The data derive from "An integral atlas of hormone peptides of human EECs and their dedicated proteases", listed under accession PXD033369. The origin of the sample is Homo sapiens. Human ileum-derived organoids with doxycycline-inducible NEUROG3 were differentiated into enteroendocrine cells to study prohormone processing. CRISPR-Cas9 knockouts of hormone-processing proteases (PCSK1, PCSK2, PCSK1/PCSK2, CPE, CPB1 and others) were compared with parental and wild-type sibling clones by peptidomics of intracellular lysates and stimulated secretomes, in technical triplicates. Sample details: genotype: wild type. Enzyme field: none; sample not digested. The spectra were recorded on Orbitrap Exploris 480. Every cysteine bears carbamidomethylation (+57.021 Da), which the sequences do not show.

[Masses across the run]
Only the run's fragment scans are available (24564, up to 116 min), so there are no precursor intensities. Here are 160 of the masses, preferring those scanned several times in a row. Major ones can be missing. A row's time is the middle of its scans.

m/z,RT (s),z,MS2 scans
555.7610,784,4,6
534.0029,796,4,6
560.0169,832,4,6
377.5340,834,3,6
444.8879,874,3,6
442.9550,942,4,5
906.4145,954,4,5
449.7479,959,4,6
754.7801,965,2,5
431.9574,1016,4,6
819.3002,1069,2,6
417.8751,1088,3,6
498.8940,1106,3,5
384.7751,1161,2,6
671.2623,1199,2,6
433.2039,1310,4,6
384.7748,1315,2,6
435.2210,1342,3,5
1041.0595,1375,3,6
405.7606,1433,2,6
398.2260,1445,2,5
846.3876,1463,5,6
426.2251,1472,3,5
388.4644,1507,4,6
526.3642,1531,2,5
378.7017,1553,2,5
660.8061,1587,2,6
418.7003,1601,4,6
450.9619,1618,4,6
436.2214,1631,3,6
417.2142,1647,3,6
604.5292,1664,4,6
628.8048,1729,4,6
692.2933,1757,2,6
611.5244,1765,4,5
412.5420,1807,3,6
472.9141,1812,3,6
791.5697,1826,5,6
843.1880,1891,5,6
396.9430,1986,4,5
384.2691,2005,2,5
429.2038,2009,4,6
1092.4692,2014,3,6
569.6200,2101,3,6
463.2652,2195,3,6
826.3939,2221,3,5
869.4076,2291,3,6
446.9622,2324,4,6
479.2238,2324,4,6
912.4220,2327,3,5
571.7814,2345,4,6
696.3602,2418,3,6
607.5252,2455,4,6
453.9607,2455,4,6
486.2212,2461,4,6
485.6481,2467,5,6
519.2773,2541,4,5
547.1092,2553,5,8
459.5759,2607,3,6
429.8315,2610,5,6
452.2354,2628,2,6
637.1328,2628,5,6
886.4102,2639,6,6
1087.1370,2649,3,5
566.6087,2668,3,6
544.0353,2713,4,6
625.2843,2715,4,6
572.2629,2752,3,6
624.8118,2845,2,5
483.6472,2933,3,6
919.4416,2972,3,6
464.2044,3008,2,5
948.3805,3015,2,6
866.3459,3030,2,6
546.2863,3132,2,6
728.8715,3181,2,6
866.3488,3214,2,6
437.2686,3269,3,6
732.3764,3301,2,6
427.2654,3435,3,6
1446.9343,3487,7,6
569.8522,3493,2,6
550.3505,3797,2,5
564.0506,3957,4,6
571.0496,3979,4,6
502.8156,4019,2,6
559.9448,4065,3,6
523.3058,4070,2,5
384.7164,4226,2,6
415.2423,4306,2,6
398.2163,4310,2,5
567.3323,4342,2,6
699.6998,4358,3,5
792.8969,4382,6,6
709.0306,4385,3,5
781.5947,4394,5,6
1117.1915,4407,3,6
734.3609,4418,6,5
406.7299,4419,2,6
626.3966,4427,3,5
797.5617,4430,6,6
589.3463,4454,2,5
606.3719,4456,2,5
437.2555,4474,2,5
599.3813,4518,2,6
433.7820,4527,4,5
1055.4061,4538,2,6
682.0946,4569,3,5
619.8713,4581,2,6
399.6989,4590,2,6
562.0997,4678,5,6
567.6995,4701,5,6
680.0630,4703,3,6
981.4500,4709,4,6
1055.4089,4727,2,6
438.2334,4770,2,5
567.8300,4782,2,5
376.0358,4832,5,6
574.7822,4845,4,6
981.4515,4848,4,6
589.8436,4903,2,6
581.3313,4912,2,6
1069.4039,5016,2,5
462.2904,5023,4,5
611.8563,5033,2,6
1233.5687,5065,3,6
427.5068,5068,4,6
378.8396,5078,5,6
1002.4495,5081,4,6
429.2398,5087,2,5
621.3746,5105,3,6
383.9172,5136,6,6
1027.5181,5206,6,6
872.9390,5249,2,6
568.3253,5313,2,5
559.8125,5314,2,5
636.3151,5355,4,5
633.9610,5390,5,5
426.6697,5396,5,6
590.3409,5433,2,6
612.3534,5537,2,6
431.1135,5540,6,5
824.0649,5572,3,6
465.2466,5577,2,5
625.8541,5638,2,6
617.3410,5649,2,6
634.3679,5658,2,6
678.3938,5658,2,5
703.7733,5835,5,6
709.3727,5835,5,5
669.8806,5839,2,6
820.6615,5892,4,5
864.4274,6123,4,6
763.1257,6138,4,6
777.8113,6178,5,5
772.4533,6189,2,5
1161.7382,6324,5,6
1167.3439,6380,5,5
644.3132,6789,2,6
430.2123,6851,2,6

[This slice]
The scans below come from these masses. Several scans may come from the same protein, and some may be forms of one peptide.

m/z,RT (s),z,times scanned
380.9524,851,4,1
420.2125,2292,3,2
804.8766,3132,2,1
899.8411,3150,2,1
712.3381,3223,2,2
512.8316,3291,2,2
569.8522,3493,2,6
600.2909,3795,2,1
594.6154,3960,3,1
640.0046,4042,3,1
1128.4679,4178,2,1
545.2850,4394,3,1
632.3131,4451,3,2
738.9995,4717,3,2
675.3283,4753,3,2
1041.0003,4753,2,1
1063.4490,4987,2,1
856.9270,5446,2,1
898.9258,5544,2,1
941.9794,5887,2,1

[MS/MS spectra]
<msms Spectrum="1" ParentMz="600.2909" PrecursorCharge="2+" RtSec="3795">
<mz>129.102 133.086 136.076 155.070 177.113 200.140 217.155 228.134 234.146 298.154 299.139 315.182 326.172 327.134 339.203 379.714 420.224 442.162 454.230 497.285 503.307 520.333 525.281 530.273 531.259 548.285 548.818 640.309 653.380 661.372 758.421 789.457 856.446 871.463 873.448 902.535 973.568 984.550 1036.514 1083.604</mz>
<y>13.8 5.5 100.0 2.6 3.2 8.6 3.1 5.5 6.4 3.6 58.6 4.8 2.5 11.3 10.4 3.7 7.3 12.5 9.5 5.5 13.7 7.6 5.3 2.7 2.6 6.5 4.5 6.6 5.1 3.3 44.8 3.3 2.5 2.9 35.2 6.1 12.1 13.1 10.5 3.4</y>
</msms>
Fragment matches: imm. Y 136.08 | y2 234.15 | a2 299.14 | internal-WK 315.18 | internal-DPL 326.17 | b2 327.13 | internal-PLQ 339.20 | y6^2+ 379.71 | y3 420.22 | b3 442.16 | internal-DPLQ 454.23 | internal-PLQW 525.28 | y4-18 530.27 | y4-17 531.26 | y4 548.29 | internal-PLQWK 653.38 | y5 661.37 | y6 758.42 | y7 873.45 | y8 1036.51
Top candidate: YYDPLQWKS (confidence 99%)
Source protein: Secretogranin-1 (CHGB, P05060)

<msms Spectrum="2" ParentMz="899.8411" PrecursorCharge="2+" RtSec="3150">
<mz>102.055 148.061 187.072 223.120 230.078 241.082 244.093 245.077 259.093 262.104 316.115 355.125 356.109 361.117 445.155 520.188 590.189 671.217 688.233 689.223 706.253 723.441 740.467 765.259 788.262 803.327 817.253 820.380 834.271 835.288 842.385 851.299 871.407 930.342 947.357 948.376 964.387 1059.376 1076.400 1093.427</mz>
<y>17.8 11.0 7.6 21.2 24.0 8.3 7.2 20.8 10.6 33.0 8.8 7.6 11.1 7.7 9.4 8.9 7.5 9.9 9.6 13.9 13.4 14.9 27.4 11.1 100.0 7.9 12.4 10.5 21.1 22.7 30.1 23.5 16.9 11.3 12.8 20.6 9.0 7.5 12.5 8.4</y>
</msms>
Fragment matches: imm. E 102.06 | y1 148.06 | internal-EG 187.07 | b2 230.08 | internal-EE-18 241.08 | y2-18 244.09 | y2-17 245.08 | internal-EE 259.09 | y2 262.10 | internal-EGE 316.12 | b3 361.12 | internal-EGEE 445.16 | y4 520.19 | b5 590.19 | y6-17 689.22 | y6 706.25 | b7-17 834.27 | y7 835.29 | b7 851.30 | b8-17 947.36 | y8 948.38 | b8 964.39 | b9-17 1076.40 | b9 1093.43
Top candidate: DNMNDNFLEGEEENE (confidence 99%)
Source protein: Secretogranin-1 (CHGB, P05060)

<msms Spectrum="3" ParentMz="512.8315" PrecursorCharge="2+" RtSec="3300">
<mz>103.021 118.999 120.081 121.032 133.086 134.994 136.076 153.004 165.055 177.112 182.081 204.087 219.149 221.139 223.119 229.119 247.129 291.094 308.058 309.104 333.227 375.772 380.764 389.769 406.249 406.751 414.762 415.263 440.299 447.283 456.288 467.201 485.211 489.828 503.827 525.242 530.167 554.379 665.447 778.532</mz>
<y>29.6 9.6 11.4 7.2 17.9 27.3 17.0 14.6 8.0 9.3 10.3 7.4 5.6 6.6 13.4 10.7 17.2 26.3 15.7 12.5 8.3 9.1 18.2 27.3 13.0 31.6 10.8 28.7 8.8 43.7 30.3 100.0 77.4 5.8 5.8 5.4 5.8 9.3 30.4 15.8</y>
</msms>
Fragment matches: y2-18 229.12 | y2 247.13 | b6^2+ 333.23 | b7-18^2+ 380.76 | b7^2+ 389.77 | b4 440.30 | b8^2+ 447.28 | y8^2+ 456.29 | precursor-18^2+ 503.83 | b6 665.45 | b7 778.53
Top candidate: LARVPKLDL (confidence 90%)
Source protein: Secretogranin-1 (CHGB, P05060)

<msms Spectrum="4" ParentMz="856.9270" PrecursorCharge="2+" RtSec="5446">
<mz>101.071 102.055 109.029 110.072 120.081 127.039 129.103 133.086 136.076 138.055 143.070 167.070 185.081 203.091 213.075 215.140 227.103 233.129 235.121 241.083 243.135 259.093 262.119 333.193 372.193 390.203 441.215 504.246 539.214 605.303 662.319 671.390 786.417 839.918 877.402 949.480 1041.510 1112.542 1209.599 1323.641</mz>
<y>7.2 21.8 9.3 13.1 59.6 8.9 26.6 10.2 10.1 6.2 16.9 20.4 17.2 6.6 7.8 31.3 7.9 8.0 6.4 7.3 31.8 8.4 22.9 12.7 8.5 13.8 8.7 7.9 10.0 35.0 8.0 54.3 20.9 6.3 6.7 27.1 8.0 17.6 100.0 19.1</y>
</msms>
Fragment matches: imm. Q 101.07 | a1 102.06 | imm. F 120.08 | y1-18 129.10 | imm. Y 136.08 | a2 215.14 | b2 243.14 | internal-FN 262.12 | y2 333.19 | b3-18 372.19 | b3 390.20 | b4 504.25 | internal-PYYD 539.21 | y9^2+ 605.30 | y10^2+ 662.32 | y5 671.39 | y6 786.42 | y7 949.48 | y8 1112.54 | y9 1209.60 | y10 1323.64
Top candidate: ELFNPYYDPLQWK (confidence 99%)
Source protein: Secretogranin-1 (CHGB, P05060)

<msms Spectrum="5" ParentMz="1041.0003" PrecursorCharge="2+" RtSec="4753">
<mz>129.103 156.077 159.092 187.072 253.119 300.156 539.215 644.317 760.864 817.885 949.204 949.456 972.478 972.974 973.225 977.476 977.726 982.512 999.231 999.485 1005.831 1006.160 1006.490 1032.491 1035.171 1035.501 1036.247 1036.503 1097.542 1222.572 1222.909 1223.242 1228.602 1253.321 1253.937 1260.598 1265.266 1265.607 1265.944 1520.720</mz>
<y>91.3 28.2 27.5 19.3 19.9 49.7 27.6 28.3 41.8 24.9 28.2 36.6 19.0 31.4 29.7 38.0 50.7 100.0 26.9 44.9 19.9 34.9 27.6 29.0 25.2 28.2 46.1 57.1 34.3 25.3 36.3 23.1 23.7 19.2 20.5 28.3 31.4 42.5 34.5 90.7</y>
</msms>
Fragment matches: y1 156.08 | imm. W 159.09 | b2 187.07 | b3 300.16 | internal-PYYD 539.22 | y5 644.32 | y12^2+ 760.86 | y13^2+ 817.89 | y8 982.51 | y9 1097.54 | y10 1260.60 | y12 1520.72
Top candidate: GELFNPYYDPLQWKSSH (confidence 99%)
Source protein: Secretogranin-1 (CHGB, P05060)

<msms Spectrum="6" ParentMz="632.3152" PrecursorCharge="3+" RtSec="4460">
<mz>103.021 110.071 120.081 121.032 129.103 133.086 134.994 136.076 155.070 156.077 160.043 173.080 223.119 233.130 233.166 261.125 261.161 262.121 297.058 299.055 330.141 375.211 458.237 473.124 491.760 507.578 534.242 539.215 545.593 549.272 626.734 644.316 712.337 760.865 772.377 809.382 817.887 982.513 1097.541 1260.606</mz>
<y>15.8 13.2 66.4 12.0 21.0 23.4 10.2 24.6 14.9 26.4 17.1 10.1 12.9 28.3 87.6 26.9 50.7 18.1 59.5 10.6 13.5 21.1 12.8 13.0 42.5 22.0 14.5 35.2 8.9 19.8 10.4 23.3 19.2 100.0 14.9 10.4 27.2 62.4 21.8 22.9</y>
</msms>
Relative to scan 5, this peptide measures about 186.06 Da lighter. The peaks in common include scan 5's y1, y5, y8, y9, y10, y12^2+ and y13^2+.
Fragment matches: imm. H 110.07 | imm. F 120.08 | imm. Y 136.08 | y1 156.08 | internal-PY-28 233.13 | a2 233.17 | internal-PY 261.13 | b2 261.16 | internal-FN 262.12 | y3 330.14 | y4 458.24 | y8^2+ 491.76 | y12^3+ 507.58 | internal-PYYD 539.22 | y13^3+ 545.59 | y9^2+ 549.27 | y5 644.32 | y11^2+ 712.34 | y12^2+ 760.87 | y6 772.38 | y13^2+ 817.89 | y8 982.51 | y9 1097.54 | y10 1260.61
Top candidate: LFNPYYDPLQWKSSH (confidence 99%)
Source protein: Secretogranin-1 (CHGB, P05060)

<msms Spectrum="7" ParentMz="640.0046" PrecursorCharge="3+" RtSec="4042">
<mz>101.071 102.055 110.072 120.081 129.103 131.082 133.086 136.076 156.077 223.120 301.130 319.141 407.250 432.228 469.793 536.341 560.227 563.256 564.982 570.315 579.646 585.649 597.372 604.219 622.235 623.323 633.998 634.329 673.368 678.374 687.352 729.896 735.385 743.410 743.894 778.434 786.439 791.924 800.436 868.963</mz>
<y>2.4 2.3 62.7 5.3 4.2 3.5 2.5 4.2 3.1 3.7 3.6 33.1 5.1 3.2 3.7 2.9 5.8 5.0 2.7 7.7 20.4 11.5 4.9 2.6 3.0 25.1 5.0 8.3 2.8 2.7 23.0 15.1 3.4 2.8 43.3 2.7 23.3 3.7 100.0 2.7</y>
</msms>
Fragment matches: imm. Q 101.07 | imm. H 110.07 | imm. Y 136.08 | y2-18 301.13 | y2 319.14 | y3 432.23 | b4 563.26 | b10^2+ 623.32 | precursor-18^3+ 634.00 | precursor-17^3+ 634.33 | y5 673.37 | y11^2+ 678.37 | b11^2+ 687.35 | b12-17^2+ 735.39 | b12^2+ 743.89 | b13-17^2+ 791.92 | b13^2+ 800.44 | b14^2+ 868.96
Top candidate: RQYDRVAQLDQLLHY (confidence 90%)
Source protein: Secretogranin-1 (CHGB, P05060)

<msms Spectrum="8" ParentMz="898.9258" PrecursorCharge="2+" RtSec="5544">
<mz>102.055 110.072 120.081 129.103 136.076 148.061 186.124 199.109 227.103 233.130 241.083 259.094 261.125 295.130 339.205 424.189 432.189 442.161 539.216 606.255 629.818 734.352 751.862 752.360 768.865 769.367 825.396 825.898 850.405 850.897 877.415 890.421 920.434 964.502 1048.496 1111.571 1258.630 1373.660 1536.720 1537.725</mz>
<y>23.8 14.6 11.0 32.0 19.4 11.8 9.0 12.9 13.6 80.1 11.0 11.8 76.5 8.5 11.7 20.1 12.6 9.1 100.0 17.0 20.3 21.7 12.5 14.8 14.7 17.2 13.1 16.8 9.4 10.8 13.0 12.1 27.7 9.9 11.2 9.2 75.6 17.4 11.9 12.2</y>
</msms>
Fragment matches: imm. E 102.06 | imm. H 110.07 | imm. F 120.08 | imm. Y 136.08 | y1 148.06 | a2 233.13 | b2 261.13 | y2 295.13 | internal-PLQ 339.21 | b3 424.19 | y3 432.19 | internal-YYD 442.16 | b4 539.22 | y5 606.26 | y10^2+ 629.82 | y6 734.35 | b12^2+ 751.86 | b12^2+ isotope 752.36 | y12^2+ 768.87 | y12^2+ isotope 769.37 | b13^2+ 825.40 | b13^2+ isotope 825.90 | y13^2+ 850.41 | b7 877.42 | y7 920.43 | y8 1048.50 | y10 1258.63 | y11 1373.66 | y12 1536.72 | y12 isotope 1537.73
Top candidate: PYYDPLQWKSSHFE (confidence 99%)
Source protein: Secretogranin-1 (CHGB, P05060)

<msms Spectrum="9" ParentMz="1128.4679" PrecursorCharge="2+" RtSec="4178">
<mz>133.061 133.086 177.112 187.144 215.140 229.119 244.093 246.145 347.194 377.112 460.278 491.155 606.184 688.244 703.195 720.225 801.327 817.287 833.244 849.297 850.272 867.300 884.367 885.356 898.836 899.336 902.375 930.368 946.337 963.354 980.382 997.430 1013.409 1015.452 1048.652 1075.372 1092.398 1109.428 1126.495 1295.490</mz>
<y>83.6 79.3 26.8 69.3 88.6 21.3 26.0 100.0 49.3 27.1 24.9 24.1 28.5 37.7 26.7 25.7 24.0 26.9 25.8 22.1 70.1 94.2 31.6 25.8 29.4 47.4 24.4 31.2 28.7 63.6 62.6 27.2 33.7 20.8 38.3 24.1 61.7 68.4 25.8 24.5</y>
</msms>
Fragment matches: y1 133.06 | internal-LT-28 187.14 | internal-LT 215.14 | y2-17 229.12 | internal-EN 244.09 | y2 246.15 | y3 347.19 | b3 377.11 | y4 460.28 | b4 491.16 | b5 606.18 | b6-17 703.20 | b6 720.23 | b7-17 850.27 | b7 867.30 | b8-17 963.35 | b8 980.38 | b9-17 1092.40 | b9 1109.43 | b11 1295.49
Top candidate: DNM[+15.9949]NDNFLEGEEENELTLN (confidence 99%)
Source protein: Secretogranin-1 (CHGB, P05060)

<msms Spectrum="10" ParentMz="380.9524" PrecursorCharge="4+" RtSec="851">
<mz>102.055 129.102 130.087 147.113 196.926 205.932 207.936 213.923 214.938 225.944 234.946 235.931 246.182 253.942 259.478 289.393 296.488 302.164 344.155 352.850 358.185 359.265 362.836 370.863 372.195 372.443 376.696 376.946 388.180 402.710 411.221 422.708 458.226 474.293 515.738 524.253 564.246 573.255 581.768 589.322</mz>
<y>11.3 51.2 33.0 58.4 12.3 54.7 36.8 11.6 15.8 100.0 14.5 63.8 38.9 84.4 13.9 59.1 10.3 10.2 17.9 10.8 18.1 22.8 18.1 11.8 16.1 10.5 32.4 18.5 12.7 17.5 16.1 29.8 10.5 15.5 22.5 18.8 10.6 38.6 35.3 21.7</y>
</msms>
Fragment matches: imm. E 102.06 | y1-18 129.10 | y1-17 130.09 | y1 147.11 | y2 246.18 | b6-18^2+ 358.19 | y3 359.27 | precursor-17^4+ 376.70 | precursor-17^4+ isotope 376.95 | b10^3+ 388.18 | b7^2+ 402.71 | b4-18 458.23 | y4 474.29 | b9-17^2+ 515.74 | b9^2+ 524.25 | b10-17^2+ 573.26 | b10^2+ 581.77 | y5 589.32
Top candidate: [-17.0265]-QHRAKEAQDDLVK (confidence 99%)
Source protein: Ezrin (EZR, P15311)

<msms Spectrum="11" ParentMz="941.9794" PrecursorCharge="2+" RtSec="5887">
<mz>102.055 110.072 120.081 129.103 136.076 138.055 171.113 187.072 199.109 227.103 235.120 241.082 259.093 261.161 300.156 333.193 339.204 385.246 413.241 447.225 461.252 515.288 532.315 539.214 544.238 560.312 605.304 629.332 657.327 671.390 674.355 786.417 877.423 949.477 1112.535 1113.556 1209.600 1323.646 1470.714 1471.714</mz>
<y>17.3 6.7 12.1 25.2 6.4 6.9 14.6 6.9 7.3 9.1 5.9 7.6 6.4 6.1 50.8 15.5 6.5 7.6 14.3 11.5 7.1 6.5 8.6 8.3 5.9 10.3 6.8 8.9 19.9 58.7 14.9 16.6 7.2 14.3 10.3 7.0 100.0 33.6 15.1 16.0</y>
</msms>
Compared with scan 4, the neutral mass is about 170.10 Da heavier. Shared peaks include that scan's y2, y5, y6, y7, y8, y9, y9^2+ and y10. Shifted by that mass: that scan's b2 to 413.24 (b4 here), b3 to 560.31 (b5 here), b4 to 674.36 (b6 here).
Fragment matches: imm. E 102.06 | imm. F 120.08 | y1-18 129.10 | imm. Y 136.08 | b2 171.11 | internal-GE 187.07 | internal-LF 261.16 | b3 300.16 | y2 333.19 | internal-PLQ 339.20 | a4 385.25 | b4 413.24 | internal-GELF 447.23 | y3 461.25 | a5 532.32 | internal-PYYD 539.21 | b5 560.31 | y9^2+ 605.30 | b6-17 657.33 | y5 671.39 | b6 674.36 | y6 786.42 | y7 949.48 | y8 1112.54 | y9 1209.60 | y10 1323.65 | y11 1470.71 | y11 isotope 1471.71
Top candidate: LGELFNPYYDPLQWK (confidence 99%)
Source protein: Secretogranin-1 (CHGB, P05060)

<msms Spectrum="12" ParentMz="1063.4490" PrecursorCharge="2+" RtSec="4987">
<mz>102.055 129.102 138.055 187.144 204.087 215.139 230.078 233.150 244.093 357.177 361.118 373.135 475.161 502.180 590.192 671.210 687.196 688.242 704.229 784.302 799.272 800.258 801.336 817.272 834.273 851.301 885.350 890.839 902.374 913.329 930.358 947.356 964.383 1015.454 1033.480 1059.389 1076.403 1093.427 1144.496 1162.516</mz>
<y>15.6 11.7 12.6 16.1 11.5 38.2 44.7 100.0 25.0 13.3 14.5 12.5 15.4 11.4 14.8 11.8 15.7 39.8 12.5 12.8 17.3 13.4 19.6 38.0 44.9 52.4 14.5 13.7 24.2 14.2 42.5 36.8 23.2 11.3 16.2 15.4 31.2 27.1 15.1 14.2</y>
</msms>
Against scan 2, this peptide measures about 327.22 Da heavier. Recurring here: that scan's b2, b3, b5, b7, b8 and b9. Moved by the same mass: that scan's y6 to 1033.48 (y9 here), y7 to 1162.52 (y10 here).
Fragment matches: imm. E 102.06 | y2-18 215.14 | b2 230.08 | y2 233.15 | internal-EN 244.09 | internal-NEL 357.18 | b3 361.12 | internal-EEN 373.14 | b4 475.16 | internal-EEEN 502.18 | b5 590.19 | b6 704.23 | b7-17 834.27 | b7 851.30 | b8-17 947.36 | b8 964.38 | y9-18 1015.45 | y9 1033.48 | b9-17 1076.40 | b9 1093.43 | y10-18 1144.50 | y10 1162.52
Top candidate: DNMNDNFLEGEEENELTL (confidence 99%)
Source protein: Secretogranin-1 (CHGB, P05060)

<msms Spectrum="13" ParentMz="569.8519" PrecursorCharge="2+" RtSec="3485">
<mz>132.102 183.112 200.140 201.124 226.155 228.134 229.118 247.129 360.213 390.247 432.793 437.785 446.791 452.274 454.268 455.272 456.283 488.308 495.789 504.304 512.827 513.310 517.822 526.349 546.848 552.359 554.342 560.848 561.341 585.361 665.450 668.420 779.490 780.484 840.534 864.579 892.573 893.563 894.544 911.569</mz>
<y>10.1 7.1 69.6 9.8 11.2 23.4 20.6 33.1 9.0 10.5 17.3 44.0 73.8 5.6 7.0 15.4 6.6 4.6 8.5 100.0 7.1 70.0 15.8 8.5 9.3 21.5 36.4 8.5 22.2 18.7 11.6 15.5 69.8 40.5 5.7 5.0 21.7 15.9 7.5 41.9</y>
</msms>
Against scan 3, the neutral mass is about 114.04 Da heavier. Recurring here: that scan's y2 and y8^2+. Shifted by that mass, divided by the ion's charge: scan 3's b4 to 554.34 (b5 here), b6 to 779.49 (b7 here), b6^2+ to 390.25 (b7^2+ here), b7 to 892.57 (b8 here), b7^2+ to 446.79 (b8^2+ here).
Fragment matches: y1 132.10 | a2 200.14 | internal-PK 226.16 | b2 228.13 | y2-18 229.12 | y2 247.13 | y3 360.21 | b7^2+ 390.25 | b8-18^2+ 437.79 | b8^2+ 446.79 | internal-PKLD 454.27 | b4 455.27 | y8^2+ 456.28 | y4 488.31 | b9-17^2+ 495.79 | b9^2+ 504.30 | y9^2+ 512.83 | a5 526.35 | b5 554.34 | precursor-18^2+ 560.85 | precursor-17^2+ 561.34 | y5 585.36 | b7 779.49 | y7 840.53 | a8 864.58 | b8 892.57 | y8-18 893.56 | y8-17 894.54 | y8 911.57
Top candidate: NLARVPKLDL (confidence 99%)
Source protein: Secretogranin-1 (CHGB, P05060)

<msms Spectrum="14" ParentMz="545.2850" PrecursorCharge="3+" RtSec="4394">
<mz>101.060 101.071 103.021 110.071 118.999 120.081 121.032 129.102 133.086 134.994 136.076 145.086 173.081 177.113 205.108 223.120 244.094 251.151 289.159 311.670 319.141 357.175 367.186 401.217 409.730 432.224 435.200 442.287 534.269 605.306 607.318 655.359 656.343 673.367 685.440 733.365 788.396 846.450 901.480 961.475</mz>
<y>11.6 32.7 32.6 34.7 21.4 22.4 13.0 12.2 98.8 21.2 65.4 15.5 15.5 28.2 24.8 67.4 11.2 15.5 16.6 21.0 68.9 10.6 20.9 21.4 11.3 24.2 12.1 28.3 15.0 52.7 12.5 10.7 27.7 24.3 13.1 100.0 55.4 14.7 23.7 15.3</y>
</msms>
Against scan 7, the neutral mass is about 284.16 Da lighter. The peaks in common include scan 7's y2, y3 and y5.
Fragment matches: imm. Q 101.07 | imm. H 110.07 | imm. Y 136.08 | internal-DQ 244.09 | internal-LH 251.15 | y2 319.14 | internal-QLD 357.18 | b6^2+ 367.19 | y3 432.22 | b3 435.20 | b4 534.27 | b5 605.31 | y5-17 656.34 | y5 673.37 | b6 733.37 | y6 788.40 | b7 846.45 | y7 901.48 | b8 961.48
Top candidate: YDRVAQLDQLLHY (confidence 99%)
Source protein: Secretogranin-1 (CHGB, P05060)

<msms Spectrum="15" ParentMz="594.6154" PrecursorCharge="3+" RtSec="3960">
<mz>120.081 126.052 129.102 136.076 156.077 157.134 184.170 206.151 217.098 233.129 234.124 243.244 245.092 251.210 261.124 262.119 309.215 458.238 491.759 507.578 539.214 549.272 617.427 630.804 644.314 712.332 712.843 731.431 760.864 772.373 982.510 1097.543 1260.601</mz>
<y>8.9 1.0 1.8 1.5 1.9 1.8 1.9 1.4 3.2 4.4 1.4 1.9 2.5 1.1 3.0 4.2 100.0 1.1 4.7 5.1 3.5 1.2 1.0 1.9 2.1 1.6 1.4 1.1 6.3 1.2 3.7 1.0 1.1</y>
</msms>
Relative to scan 6, the neutral mass is about 113.10 Da lighter. Recurring here: scan 6's y8, y8^2+, y9, y9^2+, y10, y11^2+, y12^2+ and y12^3+.
Fragment matches: imm. F 120.08 | imm. Y 136.08 | y1 156.08 | a2 234.12 | b2-17 245.09 | b2 262.12 | y4 458.24 | y8^2+ 491.76 | y12^3+ 507.58 | internal-PYYD 539.21 | y9^2+ 549.27 | y10^2+ 630.80 | y5 644.31 | y11^2+ 712.33 | y12^2+ 760.86 | y6 772.37 | y8 982.51 | y9 1097.54 | y10 1260.60
Top candidate: FNPYYDPLQWKSSH (confidence 99%)
Source protein: Secretogranin-1 (CHGB, P05060)

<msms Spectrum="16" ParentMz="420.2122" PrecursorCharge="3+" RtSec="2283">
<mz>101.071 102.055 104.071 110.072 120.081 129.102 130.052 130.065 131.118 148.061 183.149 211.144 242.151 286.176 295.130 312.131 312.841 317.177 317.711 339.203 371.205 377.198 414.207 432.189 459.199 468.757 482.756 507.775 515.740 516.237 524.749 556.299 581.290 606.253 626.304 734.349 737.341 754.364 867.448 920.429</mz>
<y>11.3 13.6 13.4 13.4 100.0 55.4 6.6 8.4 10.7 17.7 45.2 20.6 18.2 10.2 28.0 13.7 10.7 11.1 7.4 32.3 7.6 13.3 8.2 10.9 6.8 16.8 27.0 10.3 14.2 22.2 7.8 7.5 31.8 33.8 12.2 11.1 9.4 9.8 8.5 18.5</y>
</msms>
Relative to scan 8, the neutral mass is about 538.22 Da lighter. The peaks in common include that scan's y1, y2, y3, y5, y6 and y7. Shifted by that mass, divided by the ion's charge: scan 8's b12^2+ to 482.76 (b8^2+ here), y13^2+ to 581.29 (y9^2+ here).
Fragment matches: imm. Q 101.07 | imm. E 102.06 | imm. H 110.07 | imm. F 120.08 | y1-18 130.05 | y1 148.06 | a2 183.15 | b2 211.14 | internal-LQ 242.15 | y2 295.13 | internal-SSH 312.13 | b3 339.20 | precursor-18^3+ 414.21 | y3 432.19 | internal-SSHF 459.20 | b8^2+ 482.76 | y8-18^2+ 515.74 | y8-17^2+ 516.24 | y8^2+ 524.75 | y9^2+ 581.29 | y5 606.25 | y6 734.35 | y7 920.43
Top candidate: PLQWKSSHFE (confidence 99%)
Source protein: Secretogranin-1 (CHGB, P05060)

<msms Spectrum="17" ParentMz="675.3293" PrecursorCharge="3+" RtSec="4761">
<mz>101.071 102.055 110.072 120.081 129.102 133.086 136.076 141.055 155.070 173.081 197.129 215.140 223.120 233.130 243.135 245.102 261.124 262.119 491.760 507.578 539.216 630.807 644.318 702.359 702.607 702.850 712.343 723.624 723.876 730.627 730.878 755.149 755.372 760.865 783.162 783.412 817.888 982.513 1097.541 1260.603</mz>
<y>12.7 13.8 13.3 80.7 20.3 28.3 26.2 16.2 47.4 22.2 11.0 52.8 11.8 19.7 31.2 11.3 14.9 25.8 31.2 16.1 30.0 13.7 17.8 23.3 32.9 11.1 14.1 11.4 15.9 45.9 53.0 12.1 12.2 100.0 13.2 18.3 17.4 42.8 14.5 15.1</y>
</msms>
Against scan 5, the neutral mass is about 57.02 Da lighter. Shared peaks include scan 5's y5, y8, y9, y10, y12^2+ and y13^2+. Shifted by that mass: that scan's b3 to 243.14 (b2 here).
Fragment matches: imm. Q 101.07 | a1 102.06 | imm. H 110.07 | imm. F 120.08 | imm. Y 136.08 | a2 215.14 | internal-PY-28 233.13 | b2 243.14 | internal-PY 261.12 | internal-FN 262.12 | y8^2+ 491.76 | internal-PYYD 539.22 | y10^2+ 630.81 | y5 644.32 | y11^2+ 712.34 | y12^2+ 760.87 | y13^2+ 817.89 | y8 982.51 | y9 1097.54 | y10 1260.60
Top candidate: ELFNPYYDPLQWKSSH (confidence 99%)
Source protein: Secretogranin-1 (CHGB, P05060)

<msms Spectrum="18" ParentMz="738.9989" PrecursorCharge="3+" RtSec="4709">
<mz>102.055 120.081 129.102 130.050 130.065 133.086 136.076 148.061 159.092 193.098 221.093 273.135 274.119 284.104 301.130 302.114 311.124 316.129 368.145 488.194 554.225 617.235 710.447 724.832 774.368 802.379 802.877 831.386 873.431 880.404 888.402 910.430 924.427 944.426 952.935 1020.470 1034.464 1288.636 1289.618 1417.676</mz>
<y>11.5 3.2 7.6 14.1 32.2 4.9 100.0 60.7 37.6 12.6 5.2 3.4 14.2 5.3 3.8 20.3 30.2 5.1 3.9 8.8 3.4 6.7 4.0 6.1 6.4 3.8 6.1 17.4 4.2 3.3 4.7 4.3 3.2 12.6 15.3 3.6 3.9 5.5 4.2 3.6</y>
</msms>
Fragment matches: imm. E 102.06 | imm. F 120.08 | y1-18 130.05 | imm. Y 136.08 | y1 148.06 | imm. W 159.09 | internal-GY-28 193.10 | internal-GY 221.09 | internal-NW-28 273.14 | a2 274.12 | b2-18 284.10 | internal-NW 301.13 | b2 302.11 | y2 311.12 | internal-WE 316.13 | y3 368.15 | b3 488.19 | y4 554.23 | b4 617.24 | b11^2+ 724.83 | b12^2+ 774.37 | b13^2+ 831.39 | b6 873.43 | b14^2+ 924.43 | b15-17^2+ 944.43 | b15^2+ 952.94 | b16^2+ 1034.46
Top candidate: DWWEKKPFSEDVNWGYE (confidence 99%)
Source protein: Secretogranin-1 (CHGB, P05060)

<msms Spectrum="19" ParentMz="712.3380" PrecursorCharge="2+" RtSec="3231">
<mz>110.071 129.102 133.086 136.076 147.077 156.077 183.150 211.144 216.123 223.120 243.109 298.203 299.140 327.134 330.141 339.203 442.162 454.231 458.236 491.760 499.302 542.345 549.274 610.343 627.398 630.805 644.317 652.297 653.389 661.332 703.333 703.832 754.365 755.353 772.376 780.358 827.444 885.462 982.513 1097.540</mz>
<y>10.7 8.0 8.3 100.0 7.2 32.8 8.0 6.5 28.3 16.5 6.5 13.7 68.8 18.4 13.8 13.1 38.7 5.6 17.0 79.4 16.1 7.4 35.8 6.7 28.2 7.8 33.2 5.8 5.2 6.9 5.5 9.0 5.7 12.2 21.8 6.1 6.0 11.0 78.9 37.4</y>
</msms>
Relative to scan 1, this peptide measures about 224.09 Da heavier. Shared peaks include scan 1's b2 and b3. Shifted by that mass: that scan's y2 to 458.24 (y4 here), y3 to 644.32 (y5 here), y4 to 772.38 (y6 here), y5 to 885.46 (y7 here), y6 to 982.51 (y8 here).
Fragment matches: imm. H 110.07 | imm. Y 136.08 | y1 156.08 | internal-PL-28 183.15 | internal-PL 211.14 | y2 243.11 | a2 299.14 | b2 327.13 | y3 330.14 | internal-PLQ 339.20 | b3 442.16 | internal-DPLQ 454.23 | y4 458.24 | y8^2+ 491.76 | y9^2+ 549.27 | y10^2+ 630.81 | y5 644.32 | b5 652.30 | precursor-18^2+ 703.33 | precursor-18^2+ isotope 703.83 | y6-18 754.37 | y6-17 755.35 | y6 772.38 | b6 780.36 | y7 885.46 | y8 982.51 | y9 1097.54
Top candidate: YYDPLQWKSSH (confidence 99%)
Source protein: Secretogranin-1 (CHGB, P05060)

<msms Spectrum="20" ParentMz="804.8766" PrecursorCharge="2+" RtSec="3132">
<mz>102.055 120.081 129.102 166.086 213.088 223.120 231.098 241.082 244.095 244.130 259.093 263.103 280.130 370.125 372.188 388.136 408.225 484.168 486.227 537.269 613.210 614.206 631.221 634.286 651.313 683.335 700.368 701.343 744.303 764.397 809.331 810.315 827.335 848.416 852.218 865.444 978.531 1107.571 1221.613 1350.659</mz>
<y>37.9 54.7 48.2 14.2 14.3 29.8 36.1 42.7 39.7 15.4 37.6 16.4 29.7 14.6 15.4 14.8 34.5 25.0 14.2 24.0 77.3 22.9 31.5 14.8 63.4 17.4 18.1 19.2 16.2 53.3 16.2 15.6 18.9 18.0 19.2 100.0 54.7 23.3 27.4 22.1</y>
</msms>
Fragment matches: a1 102.06 | imm. F 120.08 | y1 166.09 | a2 231.10 | b2-18 241.08 | internal-EN 244.10 | b2 259.09 | y2-17 263.10 | y2 280.13 | b3-18 370.13 | internal-NEK 372.19 | b3 388.14 | y3 408.23 | b4-18 484.17 | y4 537.27 | b5-18 613.21 | b5 631.22 | y5-17 634.29 | y5 651.31 | b6 744.30 | y6 764.40 | y7-17 848.42 | y7 865.44 | y8 978.53 | y9 1107.57 | y10 1221.61 | y11 1350.66
Top candidate: EEENELTLNEKNF (confidence 99%)
Source protein: Secretogranin-1 (CHGB, P05060)

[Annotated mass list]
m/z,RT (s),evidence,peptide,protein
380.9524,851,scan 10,[-17.0265]-QHRAKEAQDDLVK,EZR
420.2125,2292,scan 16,PLQWKSSHFE,CHGB
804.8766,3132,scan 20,EEENELTLNEKNF,CHGB
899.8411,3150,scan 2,DNMNDNFLEGEEENE,CHGB
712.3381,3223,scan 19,YYDPLQWKSSH,CHGB
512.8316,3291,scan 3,LARVPKLDL,CHGB
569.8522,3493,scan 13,NLARVPKLDL,CHGB
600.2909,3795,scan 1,YYDPLQWKS,CHGB
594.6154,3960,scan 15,FNPYYDPLQWKSSH,CHGB
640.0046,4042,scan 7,RQYDRVAQLDQLLHY,CHGB
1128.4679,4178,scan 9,DNM[+15.9949]NDNFLEGEEENELTLN,CHGB
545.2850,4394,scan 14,YDRVAQLDQLLHY,CHGB
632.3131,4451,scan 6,LFNPYYDPLQWKSSH,CHGB
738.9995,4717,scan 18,DWWEKKPFSEDVNWGYE,CHGB
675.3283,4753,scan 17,ELFNPYYDPLQWKSSH,CHGB
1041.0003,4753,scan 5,GELFNPYYDPLQWKSSH,CHGB
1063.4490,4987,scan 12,DNMNDNFLEGEEENELTL,CHGB
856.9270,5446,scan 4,ELFNPYYDPLQWK,CHGB
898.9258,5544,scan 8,PYYDPLQWKSSHFE,CHGB
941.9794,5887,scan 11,LGELFNPYYDPLQWK,CHGB

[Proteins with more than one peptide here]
- Scans 1, 2, 3, 4, 5, 6, 7, 8, 9, 11, 12, 13, 14, 15, 16, 17, 18, 19 and 20: 19 peptides of Secretogranin-1 (CHGB, P05060). These scans cover residues 518-537, 540-562, 569-585, 588-597 and 599-613 of its 677 residues.